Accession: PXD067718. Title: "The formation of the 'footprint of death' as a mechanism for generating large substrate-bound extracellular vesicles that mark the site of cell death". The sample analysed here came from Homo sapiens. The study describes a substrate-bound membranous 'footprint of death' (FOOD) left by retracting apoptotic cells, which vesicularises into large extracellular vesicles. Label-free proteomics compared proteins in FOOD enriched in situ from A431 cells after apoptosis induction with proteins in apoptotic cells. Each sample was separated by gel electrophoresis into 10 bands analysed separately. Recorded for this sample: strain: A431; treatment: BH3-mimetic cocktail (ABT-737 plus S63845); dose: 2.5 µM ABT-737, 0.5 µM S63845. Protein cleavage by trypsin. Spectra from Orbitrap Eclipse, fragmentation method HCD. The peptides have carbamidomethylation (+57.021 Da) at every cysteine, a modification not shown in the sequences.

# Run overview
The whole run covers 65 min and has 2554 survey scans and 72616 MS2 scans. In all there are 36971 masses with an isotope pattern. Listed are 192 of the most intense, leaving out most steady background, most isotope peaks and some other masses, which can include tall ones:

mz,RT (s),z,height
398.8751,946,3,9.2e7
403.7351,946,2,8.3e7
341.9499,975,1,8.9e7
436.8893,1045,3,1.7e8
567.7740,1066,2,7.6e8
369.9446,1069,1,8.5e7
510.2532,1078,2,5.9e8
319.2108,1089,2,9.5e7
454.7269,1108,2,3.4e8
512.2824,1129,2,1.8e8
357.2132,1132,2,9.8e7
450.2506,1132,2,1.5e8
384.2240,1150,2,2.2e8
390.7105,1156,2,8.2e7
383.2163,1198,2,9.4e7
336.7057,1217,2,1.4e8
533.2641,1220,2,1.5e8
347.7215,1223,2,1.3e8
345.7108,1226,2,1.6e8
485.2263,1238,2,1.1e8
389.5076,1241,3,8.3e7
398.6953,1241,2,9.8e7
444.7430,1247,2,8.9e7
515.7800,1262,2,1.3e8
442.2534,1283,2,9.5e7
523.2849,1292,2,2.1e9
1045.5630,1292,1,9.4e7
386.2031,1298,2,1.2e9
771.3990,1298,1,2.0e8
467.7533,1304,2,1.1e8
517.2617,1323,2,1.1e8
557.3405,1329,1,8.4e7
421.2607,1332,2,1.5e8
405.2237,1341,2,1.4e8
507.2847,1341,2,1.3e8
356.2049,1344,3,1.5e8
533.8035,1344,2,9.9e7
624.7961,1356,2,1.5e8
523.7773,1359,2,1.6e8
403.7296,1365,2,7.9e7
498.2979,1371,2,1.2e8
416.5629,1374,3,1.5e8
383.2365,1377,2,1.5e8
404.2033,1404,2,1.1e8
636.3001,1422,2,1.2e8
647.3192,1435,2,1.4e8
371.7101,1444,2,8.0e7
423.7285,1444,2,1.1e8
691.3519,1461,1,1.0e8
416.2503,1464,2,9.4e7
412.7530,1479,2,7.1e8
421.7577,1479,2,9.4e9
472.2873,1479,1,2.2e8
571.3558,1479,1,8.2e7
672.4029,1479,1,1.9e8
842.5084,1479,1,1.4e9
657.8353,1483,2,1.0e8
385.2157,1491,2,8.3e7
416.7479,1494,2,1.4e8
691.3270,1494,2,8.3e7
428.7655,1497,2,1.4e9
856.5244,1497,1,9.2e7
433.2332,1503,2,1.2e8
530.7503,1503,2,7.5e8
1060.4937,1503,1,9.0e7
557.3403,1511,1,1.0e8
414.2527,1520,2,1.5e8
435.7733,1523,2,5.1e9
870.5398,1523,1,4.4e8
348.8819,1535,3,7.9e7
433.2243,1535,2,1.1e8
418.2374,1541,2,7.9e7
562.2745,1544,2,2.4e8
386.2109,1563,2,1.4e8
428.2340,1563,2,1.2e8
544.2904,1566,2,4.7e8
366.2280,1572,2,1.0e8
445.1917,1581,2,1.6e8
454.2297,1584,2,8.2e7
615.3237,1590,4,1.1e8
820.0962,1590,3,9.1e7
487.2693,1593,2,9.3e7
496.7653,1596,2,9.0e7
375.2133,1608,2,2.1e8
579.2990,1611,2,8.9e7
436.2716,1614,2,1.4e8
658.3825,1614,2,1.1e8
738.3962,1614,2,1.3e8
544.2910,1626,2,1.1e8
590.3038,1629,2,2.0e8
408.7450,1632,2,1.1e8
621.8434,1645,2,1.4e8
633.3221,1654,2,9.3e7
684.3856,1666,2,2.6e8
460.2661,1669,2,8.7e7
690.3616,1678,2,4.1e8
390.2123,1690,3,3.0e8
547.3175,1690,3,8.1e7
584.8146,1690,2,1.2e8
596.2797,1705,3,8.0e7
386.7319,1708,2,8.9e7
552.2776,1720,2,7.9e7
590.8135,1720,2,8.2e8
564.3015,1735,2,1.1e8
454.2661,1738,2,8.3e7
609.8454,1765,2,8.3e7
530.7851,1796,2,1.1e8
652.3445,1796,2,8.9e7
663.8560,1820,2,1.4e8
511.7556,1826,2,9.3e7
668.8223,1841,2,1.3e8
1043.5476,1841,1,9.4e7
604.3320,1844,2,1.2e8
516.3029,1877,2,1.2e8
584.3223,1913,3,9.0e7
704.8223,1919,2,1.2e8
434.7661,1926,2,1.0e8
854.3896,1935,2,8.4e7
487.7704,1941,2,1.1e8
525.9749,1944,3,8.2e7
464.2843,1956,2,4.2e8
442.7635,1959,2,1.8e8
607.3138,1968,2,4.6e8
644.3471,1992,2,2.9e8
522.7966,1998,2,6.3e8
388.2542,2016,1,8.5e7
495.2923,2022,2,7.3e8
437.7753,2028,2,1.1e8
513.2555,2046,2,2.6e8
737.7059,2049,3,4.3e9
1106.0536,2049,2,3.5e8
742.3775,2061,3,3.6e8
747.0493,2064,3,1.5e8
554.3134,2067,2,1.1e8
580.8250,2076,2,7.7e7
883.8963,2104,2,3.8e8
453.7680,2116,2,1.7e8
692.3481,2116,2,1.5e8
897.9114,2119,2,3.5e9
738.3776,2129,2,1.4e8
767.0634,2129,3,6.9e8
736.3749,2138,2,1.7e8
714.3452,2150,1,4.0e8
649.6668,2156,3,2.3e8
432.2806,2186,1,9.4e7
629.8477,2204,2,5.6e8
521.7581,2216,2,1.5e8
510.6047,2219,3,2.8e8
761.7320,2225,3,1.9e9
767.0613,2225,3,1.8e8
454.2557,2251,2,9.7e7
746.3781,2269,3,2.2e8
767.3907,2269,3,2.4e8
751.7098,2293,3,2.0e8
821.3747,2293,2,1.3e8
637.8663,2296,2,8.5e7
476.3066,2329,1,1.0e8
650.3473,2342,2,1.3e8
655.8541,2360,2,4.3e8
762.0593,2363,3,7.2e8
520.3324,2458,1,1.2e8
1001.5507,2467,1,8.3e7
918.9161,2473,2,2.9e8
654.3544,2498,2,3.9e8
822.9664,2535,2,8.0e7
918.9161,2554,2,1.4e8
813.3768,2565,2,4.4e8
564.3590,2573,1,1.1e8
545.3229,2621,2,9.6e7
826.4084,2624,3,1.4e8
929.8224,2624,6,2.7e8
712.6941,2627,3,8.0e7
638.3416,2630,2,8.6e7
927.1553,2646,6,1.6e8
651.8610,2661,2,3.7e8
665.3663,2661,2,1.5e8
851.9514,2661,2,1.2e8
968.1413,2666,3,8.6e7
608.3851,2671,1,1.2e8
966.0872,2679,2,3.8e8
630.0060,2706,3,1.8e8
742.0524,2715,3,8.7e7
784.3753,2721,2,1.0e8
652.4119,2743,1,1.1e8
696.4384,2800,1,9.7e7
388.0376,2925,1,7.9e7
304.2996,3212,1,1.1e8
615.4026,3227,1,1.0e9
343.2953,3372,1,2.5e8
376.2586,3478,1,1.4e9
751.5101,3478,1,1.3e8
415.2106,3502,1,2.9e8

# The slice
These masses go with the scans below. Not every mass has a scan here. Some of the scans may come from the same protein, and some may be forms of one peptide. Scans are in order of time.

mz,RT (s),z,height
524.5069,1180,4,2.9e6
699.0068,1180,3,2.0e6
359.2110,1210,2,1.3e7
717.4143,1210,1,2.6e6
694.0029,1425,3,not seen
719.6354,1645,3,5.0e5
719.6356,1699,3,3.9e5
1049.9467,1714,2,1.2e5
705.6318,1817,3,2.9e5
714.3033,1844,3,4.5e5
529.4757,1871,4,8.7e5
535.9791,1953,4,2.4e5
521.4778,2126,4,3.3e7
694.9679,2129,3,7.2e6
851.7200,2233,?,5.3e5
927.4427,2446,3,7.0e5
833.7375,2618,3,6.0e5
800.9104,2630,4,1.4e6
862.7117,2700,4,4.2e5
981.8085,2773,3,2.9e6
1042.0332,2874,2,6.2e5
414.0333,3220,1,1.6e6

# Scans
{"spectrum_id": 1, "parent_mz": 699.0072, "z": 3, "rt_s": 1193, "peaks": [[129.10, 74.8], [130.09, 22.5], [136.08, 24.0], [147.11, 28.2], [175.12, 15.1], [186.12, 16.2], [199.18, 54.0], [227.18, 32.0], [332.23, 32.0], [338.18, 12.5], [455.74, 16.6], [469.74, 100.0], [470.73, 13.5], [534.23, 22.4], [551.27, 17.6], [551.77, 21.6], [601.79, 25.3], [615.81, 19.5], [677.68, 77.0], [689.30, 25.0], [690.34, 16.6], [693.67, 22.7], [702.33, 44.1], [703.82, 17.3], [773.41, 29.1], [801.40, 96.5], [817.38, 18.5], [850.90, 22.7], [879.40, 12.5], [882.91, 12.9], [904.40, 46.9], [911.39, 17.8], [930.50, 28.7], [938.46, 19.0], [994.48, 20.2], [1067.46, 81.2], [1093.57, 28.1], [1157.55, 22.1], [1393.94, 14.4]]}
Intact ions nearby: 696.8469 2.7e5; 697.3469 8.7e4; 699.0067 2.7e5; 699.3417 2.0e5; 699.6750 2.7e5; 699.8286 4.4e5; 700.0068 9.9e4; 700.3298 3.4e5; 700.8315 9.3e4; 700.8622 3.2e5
Top candidate: RGQTCVVHYTGM(+15.99)LEDGKK - fairly confident, 90%
Peak annotations: 147.11 is y1, 332.23 is y3, 994.48 is y9, 1157.55 is y10, 702.33 is b6, 801.40 is b7, 938.46 is b8, 469.74 is b8^2, 551.27 is b9^2, 601.79 is b10^2, 703.82 is b12^2, 129.10 is y1-H2O, 130.09 is y1-NH3, 773.41 is a7, 677.68 is parent-CH4SO^3, 136.08 is imm. Y, 551.77 is b9^2 iso1

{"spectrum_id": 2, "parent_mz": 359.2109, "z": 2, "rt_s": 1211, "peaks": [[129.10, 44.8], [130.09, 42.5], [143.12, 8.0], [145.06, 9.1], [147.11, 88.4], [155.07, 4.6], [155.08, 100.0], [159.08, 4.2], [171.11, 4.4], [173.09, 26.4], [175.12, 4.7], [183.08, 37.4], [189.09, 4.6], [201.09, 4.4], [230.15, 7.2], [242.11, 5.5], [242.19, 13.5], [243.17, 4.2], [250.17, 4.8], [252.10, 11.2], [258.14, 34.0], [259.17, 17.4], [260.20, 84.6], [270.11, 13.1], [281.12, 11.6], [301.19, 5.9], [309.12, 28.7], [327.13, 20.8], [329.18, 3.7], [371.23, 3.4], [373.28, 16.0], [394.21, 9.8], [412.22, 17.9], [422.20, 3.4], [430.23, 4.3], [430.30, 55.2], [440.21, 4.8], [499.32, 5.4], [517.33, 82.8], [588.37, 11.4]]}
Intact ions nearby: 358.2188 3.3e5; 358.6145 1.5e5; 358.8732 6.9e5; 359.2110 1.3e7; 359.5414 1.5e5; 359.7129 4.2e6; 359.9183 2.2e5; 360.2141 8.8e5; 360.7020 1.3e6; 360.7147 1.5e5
Top candidate: EASGILK - confident, 99%
Peak annotations: 147.11 is y1, 260.20 is y2, 373.28 is y3, 430.30 is y4, 517.33 is y5, 259.17 is y5^2, 588.37 is y6, 201.09 is b2, 129.10 is y1-H2O, 130.09 is y1-NH3, 242.19 is y2-H2O, 243.17 is y2-NH3, 499.32 is y5-H2O, 250.17 is y5-H2O^2, 183.08 is b2-H2O, 270.11 is b3-H2O, 327.13 is b4-H2O, 440.21 is b5-H2O, 173.09 is a2, 143.12 is int. GI-CO, 145.06 is int. SG, 159.08 is int. AS, 171.11 is int. GI, 258.14 is int. SGI, 329.18 is int. ASGI, 371.23 is int. SGIL

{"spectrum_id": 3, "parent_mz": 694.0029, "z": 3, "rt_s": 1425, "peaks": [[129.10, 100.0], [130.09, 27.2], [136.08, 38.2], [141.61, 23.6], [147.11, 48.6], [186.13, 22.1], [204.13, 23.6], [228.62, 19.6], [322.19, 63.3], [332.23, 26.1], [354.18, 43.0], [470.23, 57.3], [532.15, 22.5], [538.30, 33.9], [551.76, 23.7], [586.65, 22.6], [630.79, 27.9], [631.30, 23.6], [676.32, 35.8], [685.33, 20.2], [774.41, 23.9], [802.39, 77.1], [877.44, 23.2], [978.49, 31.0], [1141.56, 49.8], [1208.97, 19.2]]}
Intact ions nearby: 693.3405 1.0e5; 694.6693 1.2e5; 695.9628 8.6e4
Top candidate: RGQ(+0.98)TCVVHYTGMLEDGKK - fairly confident, 85%
Peak annotations: 147.11 is y1, 332.23 is y3, 877.44 is y8, 978.49 is y9, 1141.56 is y10, 802.39 is b7, 470.23 is b8^2, 551.76 is b9^2, 630.79 is b11^2, 129.10 is y1-H2O, 130.09 is y1-NH3, 631.30 is y11-NH3^2, 186.13 is int. GK, 136.08 is imm. Y

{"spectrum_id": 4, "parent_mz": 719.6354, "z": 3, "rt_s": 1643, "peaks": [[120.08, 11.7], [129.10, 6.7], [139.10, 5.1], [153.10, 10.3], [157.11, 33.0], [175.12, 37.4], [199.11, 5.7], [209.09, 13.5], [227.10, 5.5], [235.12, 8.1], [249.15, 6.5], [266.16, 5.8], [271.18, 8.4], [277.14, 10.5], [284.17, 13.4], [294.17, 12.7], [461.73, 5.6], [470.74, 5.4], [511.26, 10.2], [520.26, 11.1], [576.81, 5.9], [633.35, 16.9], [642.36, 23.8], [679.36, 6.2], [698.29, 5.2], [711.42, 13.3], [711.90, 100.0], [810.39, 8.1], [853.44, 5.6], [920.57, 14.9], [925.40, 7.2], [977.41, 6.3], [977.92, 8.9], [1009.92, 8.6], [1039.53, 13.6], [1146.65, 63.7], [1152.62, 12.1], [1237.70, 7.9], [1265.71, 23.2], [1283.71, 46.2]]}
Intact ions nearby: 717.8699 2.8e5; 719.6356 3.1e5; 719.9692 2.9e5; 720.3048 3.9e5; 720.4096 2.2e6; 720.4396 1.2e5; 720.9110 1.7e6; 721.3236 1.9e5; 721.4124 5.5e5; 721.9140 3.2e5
Top candidate: (+42.01)-PSQMEHAM(+15.99)ETM(+15.99)MFTFHK - doubtful, 30%; (+42.01)-PSQM(+15.99)EHAM(+15.99)ETMMFTFHK - doubtful, 30%; (+42.01)-PSQM(+15.99)EHAMETM(+15.99)MFTFHK - doubtful, 25%
The doubt is over which residue is modified.
Peak annotations, assuming the first: 284.17 is y2, 679.36 is y5, 810.39 is y6, 227.10 is b2, 129.10 is y1-H2O, 266.16 is y2-H2O, 209.09 is b2-H2O, 199.11 is a2, 120.08 is imm. F
Further peaks fit a co-eluting peptide: RHPEYAVSVLLR/2 at m/z 720.41, with 175.12 is y1, 294.17 is b2, 520.26 is b4, 853.44 is b7, 1039.53 is b9, 1146.65 is y10, 1152.62 is b10, 1283.71 is y11

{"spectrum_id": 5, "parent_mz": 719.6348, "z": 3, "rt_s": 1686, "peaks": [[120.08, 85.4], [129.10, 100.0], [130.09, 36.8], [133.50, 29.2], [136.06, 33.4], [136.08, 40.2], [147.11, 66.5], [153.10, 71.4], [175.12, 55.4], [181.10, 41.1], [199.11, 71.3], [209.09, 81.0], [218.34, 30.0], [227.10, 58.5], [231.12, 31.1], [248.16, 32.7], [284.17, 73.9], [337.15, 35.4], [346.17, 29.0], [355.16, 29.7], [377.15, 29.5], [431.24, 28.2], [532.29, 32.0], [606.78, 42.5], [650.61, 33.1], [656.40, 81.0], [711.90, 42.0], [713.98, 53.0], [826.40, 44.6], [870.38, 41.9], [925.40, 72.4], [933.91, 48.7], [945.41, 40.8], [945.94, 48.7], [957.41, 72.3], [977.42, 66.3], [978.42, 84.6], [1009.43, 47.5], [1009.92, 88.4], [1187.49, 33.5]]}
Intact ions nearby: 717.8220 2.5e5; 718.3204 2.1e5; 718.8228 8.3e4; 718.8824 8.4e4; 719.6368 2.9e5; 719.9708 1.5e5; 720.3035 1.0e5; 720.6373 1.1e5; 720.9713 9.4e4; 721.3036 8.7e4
Top candidate: (+42.01)-PSQMEHAM(+15.99)ETMM(+15.99)FTFHK - doubtful, 30%; (+42.01)-PSQMEHAMETM(+15.99)M(+15.99)FTFHK - doubtful, 20%; (+42.01)-PSQMEHAM(+15.99)ETM(+15.99)MFTFHK - doubtful, 20%; (+42.01)-PSQM(+15.99)EHAMETMM(+15.99)FTFHK - doubtful, 15%
The doubt is over which residue is modified.
Peak annotations, assuming the first: 147.11 is y1, 284.17 is y2, 431.24 is y3, 532.29 is y4, 826.40 is y6, 1009.43 is y16^2, 227.10 is b2, 355.16 is b3, 129.10 is y1-H2O, 130.09 is y1-NH3, 977.42 is y16-CH4SO^2, 209.09 is b2-H2O, 337.15 is b3-H2O, 199.11 is a2, 120.08 is imm. F

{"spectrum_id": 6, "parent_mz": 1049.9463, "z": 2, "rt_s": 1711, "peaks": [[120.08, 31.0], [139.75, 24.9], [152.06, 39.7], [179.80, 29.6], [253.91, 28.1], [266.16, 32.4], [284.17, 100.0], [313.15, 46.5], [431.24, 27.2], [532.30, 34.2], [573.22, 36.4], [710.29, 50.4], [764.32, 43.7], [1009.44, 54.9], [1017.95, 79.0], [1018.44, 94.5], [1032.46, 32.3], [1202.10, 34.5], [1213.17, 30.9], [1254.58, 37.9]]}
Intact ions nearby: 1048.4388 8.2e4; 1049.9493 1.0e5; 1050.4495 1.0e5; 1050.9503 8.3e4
Top candidate: PSQMEHAM(+15.99)ETMMFTFHK - tentative, 40%; PSQMEHAMETM(+15.99)MFTFHK - doubtful, 30%; PSQMEHAMETMM(+15.99)FTFHK - doubtful, 20%
The doubt is over which residue is modified.
Peak annotations, assuming the first: 284.17 is y2, 431.24 is y3, 532.30 is y4, 313.15 is b3, 573.22 is b5, 710.29 is b6, 266.16 is y2-H2O, 1017.95 is parent-CH4SO^2, 120.08 is imm. F

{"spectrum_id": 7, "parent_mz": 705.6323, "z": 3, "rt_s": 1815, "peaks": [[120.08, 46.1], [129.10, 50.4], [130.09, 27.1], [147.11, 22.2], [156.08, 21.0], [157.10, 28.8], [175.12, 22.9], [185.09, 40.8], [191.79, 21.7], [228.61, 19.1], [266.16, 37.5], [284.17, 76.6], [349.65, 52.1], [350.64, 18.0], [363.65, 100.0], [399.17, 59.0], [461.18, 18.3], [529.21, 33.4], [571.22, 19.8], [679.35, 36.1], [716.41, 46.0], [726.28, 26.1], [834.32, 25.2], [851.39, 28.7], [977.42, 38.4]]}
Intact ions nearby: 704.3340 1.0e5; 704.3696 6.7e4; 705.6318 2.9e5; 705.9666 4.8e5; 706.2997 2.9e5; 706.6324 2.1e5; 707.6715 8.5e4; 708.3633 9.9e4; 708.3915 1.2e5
Top candidate: PSQM(+15.99)EHAMETM(+15.99)MFTFHK - tentative, 50%; PSQM(+15.99)EHAMETMM(+15.99)FTFHK - doubtful, 30%; PSQM(+15.99)EHAM(+15.99)ETMMFTFHK - doubtful, 10%
The doubt is over which residue is modified.
Peak annotations, assuming the first: 147.11 is y1, 284.17 is y2, 679.35 is y5, 185.09 is b2, 726.28 is b6, 363.65 is b6^2, 399.17 is b7^2, 529.21 is b9^2, 129.10 is y1-H2O, 130.09 is y1-NH3, 266.16 is y2-H2O, 571.22 is b5-H2O, 834.32 is b14-NH3^2, 157.10 is a2, 120.08 is imm. F

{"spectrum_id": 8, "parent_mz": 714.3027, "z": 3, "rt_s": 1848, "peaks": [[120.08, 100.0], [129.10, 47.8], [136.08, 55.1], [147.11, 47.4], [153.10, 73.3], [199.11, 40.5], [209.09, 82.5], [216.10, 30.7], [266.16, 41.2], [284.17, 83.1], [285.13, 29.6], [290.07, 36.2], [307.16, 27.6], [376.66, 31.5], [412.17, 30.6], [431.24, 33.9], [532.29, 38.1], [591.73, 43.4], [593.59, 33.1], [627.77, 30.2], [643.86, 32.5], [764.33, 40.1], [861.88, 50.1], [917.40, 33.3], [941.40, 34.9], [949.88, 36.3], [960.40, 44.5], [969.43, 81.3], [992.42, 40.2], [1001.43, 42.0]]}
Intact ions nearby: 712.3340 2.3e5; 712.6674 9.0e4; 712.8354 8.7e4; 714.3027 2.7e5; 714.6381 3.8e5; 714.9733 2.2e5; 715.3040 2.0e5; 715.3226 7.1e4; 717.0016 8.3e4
Top candidate: (+42.01)-PSQMEHAMETM(+15.99)MFTFHK - tentative, 45%; (+42.01)-PSQMEHAM(+15.99)ETMMFTFHK - doubtful, 20%; (+42.01)-PSQMEHAMETMM(+15.99)FTFHK - doubtful, 20%
The doubt is over which residue is modified.
Peak annotations, assuming the first: 147.11 is y1, 284.17 is y2, 431.24 is y3, 532.29 is y4, 1001.43 is y16^2, 376.66 is b6^2, 412.17 is b7^2, 129.10 is y1-H2O, 266.16 is y2-H2O, 992.42 is y16-H2O^2, 209.09 is b2-H2O, 199.11 is a2, 216.10 is int. SQ, 285.13 is int. FH, 120.08 is imm. F

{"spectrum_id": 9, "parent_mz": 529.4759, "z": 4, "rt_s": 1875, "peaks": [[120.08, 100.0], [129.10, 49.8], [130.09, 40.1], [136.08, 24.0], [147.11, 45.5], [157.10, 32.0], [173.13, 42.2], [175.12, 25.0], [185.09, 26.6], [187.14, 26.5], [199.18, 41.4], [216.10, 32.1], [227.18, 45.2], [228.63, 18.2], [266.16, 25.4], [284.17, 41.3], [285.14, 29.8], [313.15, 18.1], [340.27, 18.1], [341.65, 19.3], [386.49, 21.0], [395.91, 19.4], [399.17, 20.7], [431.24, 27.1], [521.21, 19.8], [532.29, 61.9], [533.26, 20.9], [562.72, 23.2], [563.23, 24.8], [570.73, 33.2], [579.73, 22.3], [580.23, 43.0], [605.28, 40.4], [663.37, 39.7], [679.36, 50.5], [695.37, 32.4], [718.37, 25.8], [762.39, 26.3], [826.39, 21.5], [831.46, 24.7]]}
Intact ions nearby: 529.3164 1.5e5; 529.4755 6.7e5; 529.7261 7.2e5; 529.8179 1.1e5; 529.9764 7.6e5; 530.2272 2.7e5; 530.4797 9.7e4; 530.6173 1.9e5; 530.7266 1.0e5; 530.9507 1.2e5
Top candidate: PSQM(+15.99)EHAMETMM(+15.99)FTFHK - tentative, 60%; PSQMEHAM(+15.99)ETMM(+15.99)FTFHK - doubtful, 20%; PSQMEHAMETM(+15.99)M(+15.99)FTFHK - doubtful, 15%; PSQM(+15.99)EHAMETM(+15.99)MFTFHK - doubtful, 5%
The doubt is over which residue is modified.
Peak annotations, assuming the first: 147.11 is y1, 284.17 is y2, 431.24 is y3, 532.29 is y4, 679.36 is y5, 826.39 is y6, 185.09 is b2, 313.15 is b3, 399.17 is b7^2, 579.73 is b10^2, 129.10 is y1-H2O, 130.09 is y1-NH3, 266.16 is y2-H2O, 570.73 is b10-H2O^2, 157.10 is a2, 216.10 is int. SQ, 285.14 is int. FH, 120.08 is imm. F

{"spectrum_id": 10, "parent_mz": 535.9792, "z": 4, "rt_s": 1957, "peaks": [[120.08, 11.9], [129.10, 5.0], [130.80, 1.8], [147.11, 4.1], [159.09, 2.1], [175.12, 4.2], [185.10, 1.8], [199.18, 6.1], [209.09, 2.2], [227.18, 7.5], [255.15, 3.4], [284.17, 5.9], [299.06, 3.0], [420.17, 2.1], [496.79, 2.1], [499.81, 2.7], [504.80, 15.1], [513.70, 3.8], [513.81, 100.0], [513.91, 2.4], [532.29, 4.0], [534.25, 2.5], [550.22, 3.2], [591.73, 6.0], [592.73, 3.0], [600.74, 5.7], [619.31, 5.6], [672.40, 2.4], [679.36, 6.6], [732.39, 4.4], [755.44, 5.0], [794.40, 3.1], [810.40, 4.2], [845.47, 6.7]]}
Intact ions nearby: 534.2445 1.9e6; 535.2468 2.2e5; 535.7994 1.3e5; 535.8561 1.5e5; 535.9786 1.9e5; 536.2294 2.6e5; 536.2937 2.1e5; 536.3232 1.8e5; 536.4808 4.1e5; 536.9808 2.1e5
Top candidate: (+42.01)-PSQM(+15.99)EHAMETMMFTFHK - leaning, 70%; (+42.01)-PSQMEHAM(+15.99)ETMMFTFHK - doubtful, 25%
The doubt is over which residue is modified.
Peak annotations, assuming the first: 147.11 is y1, 284.17 is y2, 532.29 is y4, 679.36 is y5, 810.40 is y6, 420.17 is b7^2, 550.22 is b9^2, 600.74 is b10^2, 129.10 is y1-H2O, 209.09 is b2-H2O, 591.73 is b10-H2O^2, 120.08 is imm. F

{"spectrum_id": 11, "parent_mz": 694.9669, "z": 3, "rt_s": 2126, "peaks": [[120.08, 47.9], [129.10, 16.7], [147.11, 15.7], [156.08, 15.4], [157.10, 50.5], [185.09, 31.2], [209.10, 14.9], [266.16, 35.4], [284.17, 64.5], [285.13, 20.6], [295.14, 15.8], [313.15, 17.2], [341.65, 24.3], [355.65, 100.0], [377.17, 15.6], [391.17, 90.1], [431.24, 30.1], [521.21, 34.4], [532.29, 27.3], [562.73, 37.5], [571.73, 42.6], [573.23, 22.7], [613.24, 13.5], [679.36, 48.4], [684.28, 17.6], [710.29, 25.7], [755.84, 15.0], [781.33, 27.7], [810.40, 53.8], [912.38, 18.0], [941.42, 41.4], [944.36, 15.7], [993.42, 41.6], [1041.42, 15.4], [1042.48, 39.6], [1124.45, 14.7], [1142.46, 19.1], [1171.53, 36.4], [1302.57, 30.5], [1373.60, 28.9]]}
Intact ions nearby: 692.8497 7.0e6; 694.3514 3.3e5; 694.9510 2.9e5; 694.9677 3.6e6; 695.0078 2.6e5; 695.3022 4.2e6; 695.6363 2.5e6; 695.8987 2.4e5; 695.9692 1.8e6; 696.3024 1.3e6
Top candidate: PSQMEHAMETMMFTFHK - confident, 99%
Peak annotations: 147.11 is y1, 284.17 is y2, 431.24 is y3, 532.29 is y4, 679.36 is y5, 810.40 is y6, 1042.48 is y8, 1171.53 is y9, 1302.57 is y10, 1373.60 is y11, 755.84 is y12^2, 993.42 is y16^2, 185.09 is b2, 313.15 is b3, 573.23 is b5, 710.29 is b6, 355.65 is b6^2, 781.33 is b7, 391.17 is b7^2, 912.38 is b8, 1041.42 is b9, 521.21 is b9^2, 1142.46 is b10, 571.73 is b10^2, 129.10 is y1-H2O, 266.16 is y2-H2O, 295.14 is b3-H2O, 1124.45 is b10-H2O, 562.73 is b10-H2O^2, 157.10 is a2, 209.10 is int. HA, 285.13 is int. FH, 120.08 is imm. F

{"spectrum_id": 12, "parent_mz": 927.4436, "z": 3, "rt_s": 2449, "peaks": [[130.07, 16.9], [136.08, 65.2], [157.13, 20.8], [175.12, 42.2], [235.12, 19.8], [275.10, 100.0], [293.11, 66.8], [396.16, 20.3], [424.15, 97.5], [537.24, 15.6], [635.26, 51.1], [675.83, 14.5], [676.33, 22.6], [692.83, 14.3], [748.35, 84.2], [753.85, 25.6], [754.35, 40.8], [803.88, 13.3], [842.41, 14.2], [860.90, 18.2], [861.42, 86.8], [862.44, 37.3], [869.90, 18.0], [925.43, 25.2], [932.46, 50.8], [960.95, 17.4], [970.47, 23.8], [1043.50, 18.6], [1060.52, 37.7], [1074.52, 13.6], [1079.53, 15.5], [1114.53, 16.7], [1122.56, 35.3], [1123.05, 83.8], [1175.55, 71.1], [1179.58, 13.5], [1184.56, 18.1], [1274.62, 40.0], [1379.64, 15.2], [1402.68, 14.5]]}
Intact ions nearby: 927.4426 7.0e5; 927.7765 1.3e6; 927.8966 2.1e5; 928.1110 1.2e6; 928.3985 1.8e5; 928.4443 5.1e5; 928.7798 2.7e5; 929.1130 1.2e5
Top candidate: (+42.01)-SYMLPHLHNGWQVDQAILSEEDR - confident, 99%
Peak annotations: 175.12 is y1, 635.26 is y5, 748.35 is y6, 861.42 is y7, 932.46 is y8, 1060.52 is y9, 1175.55 is y10, 1274.62 is y11, 1402.68 is y12, 1122.56 is y19^2, 293.11 is b2, 424.15 is b3, 537.24 is b4, 753.85 is b12^2, 860.90 is b14^2, 1043.50 is y9-NH3, 692.83 is y12-H2O^2, 275.10 is b2-H2O, 396.16 is a3, 235.12 is int. PH, 136.08 is imm. Y, 754.35 is b12^2 iso1

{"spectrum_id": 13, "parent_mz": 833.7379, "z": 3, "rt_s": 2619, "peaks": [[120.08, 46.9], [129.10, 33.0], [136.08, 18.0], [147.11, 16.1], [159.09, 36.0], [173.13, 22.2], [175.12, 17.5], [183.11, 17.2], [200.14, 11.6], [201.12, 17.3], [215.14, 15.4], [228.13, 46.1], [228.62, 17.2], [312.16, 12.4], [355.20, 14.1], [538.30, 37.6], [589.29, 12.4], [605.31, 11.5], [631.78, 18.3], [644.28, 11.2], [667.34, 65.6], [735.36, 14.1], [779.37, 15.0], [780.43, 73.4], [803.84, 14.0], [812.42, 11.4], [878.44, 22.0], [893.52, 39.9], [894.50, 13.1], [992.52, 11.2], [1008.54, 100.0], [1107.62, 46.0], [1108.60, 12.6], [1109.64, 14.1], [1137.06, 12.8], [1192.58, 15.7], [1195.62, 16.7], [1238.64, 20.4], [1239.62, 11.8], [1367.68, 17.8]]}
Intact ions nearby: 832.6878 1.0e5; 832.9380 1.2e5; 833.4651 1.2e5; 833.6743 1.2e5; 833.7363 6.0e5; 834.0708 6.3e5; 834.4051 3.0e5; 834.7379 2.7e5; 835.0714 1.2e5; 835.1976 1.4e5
Top candidate: INWAM(+15.99)EDKQEMVDIIETVYR - confident, 99%
Peak annotations: 175.12 is y1, 538.30 is y4, 667.34 is y5, 780.43 is y6, 1008.54 is y8, 1107.62 is y9, 1238.64 is y10, 1367.68 is y11, 812.42 is y13^2, 228.13 is b2, 803.84 is b13^2, 200.14 is a2, 173.13 is int. TV-CO, 183.11 is int. TV-H2O, 201.12 is int. TV, 136.08 is imm. Y, 159.09 is imm. W

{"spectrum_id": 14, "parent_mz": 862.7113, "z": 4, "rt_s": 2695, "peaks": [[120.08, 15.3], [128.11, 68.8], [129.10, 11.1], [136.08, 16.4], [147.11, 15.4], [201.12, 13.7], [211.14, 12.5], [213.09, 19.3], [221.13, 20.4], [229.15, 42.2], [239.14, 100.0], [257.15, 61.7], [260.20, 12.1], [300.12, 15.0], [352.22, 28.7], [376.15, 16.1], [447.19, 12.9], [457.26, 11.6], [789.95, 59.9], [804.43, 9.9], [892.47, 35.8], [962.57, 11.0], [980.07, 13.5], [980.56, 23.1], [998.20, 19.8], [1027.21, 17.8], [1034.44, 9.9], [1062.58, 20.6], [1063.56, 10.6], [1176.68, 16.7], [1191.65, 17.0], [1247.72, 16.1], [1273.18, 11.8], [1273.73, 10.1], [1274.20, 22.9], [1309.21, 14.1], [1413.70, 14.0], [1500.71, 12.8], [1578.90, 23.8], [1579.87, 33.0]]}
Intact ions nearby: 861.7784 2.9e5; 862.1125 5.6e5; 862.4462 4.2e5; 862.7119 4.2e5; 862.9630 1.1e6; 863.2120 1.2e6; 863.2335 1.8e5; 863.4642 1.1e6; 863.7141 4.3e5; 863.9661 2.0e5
Top candidate: (+42.01)-LTISPDYAYGATGHPGIIPPHATLVFDVELLK - doubtful, 35%
Peak annotations: 147.11 is y1, 260.20 is y2, 962.57 is y8, 1176.68 is y10, 1247.72 is y11, 1578.90 is y14, 789.95 is y14^2, 980.07 is y18^2, 1191.65 is y23^2, 1273.18 is y24^2, 257.15 is b2, 457.26 is b4, 1063.56 is b30^3, 129.10 is y1-H2O, 239.14 is b2-H2O, 352.22 is b3-H2O, 128.11 is a1, 229.15 is a2, 201.12 is int. IS, 211.14 is int. IP, 213.09 is int. PD, 300.12 is int. SPD, 376.15 is int. PDY, 120.08 is imm. F, 136.08 is imm. Y

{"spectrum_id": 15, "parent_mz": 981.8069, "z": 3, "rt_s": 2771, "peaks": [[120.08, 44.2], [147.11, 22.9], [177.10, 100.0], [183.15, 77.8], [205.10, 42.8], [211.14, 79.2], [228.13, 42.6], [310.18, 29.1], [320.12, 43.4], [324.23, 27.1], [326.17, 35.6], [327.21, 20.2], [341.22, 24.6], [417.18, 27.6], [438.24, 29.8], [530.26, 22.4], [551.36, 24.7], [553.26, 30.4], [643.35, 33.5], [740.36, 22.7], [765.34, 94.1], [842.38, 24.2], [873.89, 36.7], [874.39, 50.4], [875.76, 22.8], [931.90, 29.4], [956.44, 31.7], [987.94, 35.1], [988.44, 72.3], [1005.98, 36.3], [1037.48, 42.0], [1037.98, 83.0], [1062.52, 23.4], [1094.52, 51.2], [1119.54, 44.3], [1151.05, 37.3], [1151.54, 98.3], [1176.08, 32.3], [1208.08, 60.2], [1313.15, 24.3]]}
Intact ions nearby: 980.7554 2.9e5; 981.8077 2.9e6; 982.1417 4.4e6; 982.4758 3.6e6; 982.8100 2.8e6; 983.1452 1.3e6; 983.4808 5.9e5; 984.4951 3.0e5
Top candidate: GFDPLLNLVLDGTIEYM(+15.99)RDPDDQYK - confident, 99%
Peak annotations: 147.11 is y1, 310.18 is y2, 438.24 is y3, 553.26 is y4, 765.34 is y6, 873.89 is y14^2, 987.94 is y16^2, 1037.48 is y17^2, 1151.05 is y19^2, 205.10 is b2, 320.12 is b3, 417.18 is b4, 530.26 is b5, 643.35 is b6, 740.36 is b7-NH3, 177.10 is a2, 183.15 is int. PL-CO, 211.14 is int. PL, 228.13 is int. LN, 324.23 is int. PLL, 326.17 is int. DPL, 341.22 is int. LLN, 551.36 is int. PLLNL, 120.08 is imm. F, 874.39 is y14^2 iso1, 988.44 is y16^2 iso1, 1037.98 is y17^2 iso1, 1151.54 is y19^2 iso1

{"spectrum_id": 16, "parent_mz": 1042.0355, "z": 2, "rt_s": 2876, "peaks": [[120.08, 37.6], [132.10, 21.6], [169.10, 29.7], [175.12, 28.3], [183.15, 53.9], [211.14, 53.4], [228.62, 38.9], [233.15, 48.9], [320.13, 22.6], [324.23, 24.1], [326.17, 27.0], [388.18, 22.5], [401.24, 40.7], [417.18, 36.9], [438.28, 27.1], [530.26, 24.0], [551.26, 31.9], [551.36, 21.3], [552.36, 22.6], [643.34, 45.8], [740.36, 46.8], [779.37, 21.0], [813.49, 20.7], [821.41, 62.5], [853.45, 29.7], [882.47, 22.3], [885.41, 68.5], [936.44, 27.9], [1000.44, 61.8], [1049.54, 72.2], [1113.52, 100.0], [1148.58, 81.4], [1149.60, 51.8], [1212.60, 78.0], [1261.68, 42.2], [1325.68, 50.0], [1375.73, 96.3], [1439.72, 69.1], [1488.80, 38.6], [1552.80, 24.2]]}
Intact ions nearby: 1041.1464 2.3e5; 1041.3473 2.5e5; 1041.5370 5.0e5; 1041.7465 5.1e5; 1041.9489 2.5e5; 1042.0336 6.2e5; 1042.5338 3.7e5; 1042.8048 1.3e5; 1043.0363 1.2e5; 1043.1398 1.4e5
Top candidate: GFDPLLNLVLDGTIEYM(+15.99)R isolated at M+1 - confident, 99%
Peak annotations: 175.12 is y1, 885.41 is y7, 1000.44 is y8, 1113.52 is y9, 1212.60 is y10, 1325.68 is y11, 1439.72 is y12, 1552.80 is y13, 320.13 is b3, 417.18 is b4, 530.26 is b5, 643.34 is b6, 821.41 is y7-CH4SO, 936.44 is y8-CH4SO, 1261.68 is y11-CH4SO, 1375.73 is y12-CH4SO, 740.36 is b7-NH3, 853.45 is b8-NH3, 183.15 is int. PL-CO, 211.14 is int. PL, 324.23 is int. PLL, 326.17 is int. DPL, 551.36 is int. PLLNL, 120.08 is imm. F, 552.36 is int. PLLNL iso1

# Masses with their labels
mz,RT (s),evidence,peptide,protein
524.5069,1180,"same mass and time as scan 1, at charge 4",RGQTCVVHYTGM(+15.99)LEDGKK,FKBP1A
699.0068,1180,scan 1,RGQTCVVHYTGM(+15.99)LEDGKK,FKBP1A
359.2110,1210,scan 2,EASGILK,LSM7 (or a close relative)
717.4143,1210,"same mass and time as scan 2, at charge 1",EASGILK,LSM7 (or a close relative)
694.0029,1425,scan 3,RGQ(+0.98)TCVVHYTGMLEDGKK,FKBP1A
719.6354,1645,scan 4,(+42.01)-PSQMEHAM(+15.99)ETM(+15.99)MFTFHK (site uncertain),S100A10
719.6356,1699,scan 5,(+42.01)-PSQMEHAM(+15.99)ETMM(+15.99)FTFHK (site uncertain),S100A10
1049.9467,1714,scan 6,PSQMEHAM(+15.99)ETMMFTFHK (site uncertain),S100A10
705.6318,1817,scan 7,PSQM(+15.99)EHAMETM(+15.99)MFTFHK (site uncertain),S100A10
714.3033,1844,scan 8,(+42.01)-PSQMEHAMETM(+15.99)MFTFHK (site uncertain),S100A10
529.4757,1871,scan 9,PSQM(+15.99)EHAMETMM(+15.99)FTFHK (site uncertain),S100A10
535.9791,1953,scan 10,(+42.01)-PSQM(+15.99)EHAMETMMFTFHK (site uncertain),S100A10
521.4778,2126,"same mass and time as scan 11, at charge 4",PSQMEHAMETMMFTFHK,S100A10
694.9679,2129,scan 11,PSQMEHAMETMMFTFHK,S100A10
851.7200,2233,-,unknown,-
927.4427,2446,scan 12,(+42.01)-SYMLPHLHNGWQVDQAILSEEDR,TXNL4A
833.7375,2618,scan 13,INWAM(+15.99)EDKQEMVDIIETVYR,TXNL4A
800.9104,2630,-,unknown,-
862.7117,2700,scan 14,(+42.01)-LTISPDYAYGATGHPGIIPPHATLVFDVELLK (only a guess),"FKBP1A (or a close relative), if the peptide is right"
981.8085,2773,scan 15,GFDPLLNLVLDGTIEYM(+15.99)RDPDDQYK,LSM7
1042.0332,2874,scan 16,GFDPLLNLVLDGTIEYM(+15.99)R isolated at M+1,LSM7
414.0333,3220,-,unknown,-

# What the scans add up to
- Scans 2, 15 and 16: 3 peptides of U6 snRNA-associated Sm-like protein LSm7 (LSM7, Q9UK45). These scans cover residues 32-63 of its 103 residues. 1 of the peptides could also come from a close relative.
- Scans 12 and 13: 2 peptides of Thioredoxin-like protein 4A (TXNL4A, P83876). These scans cover residues 2-24 and 102-121 of its 142 residues.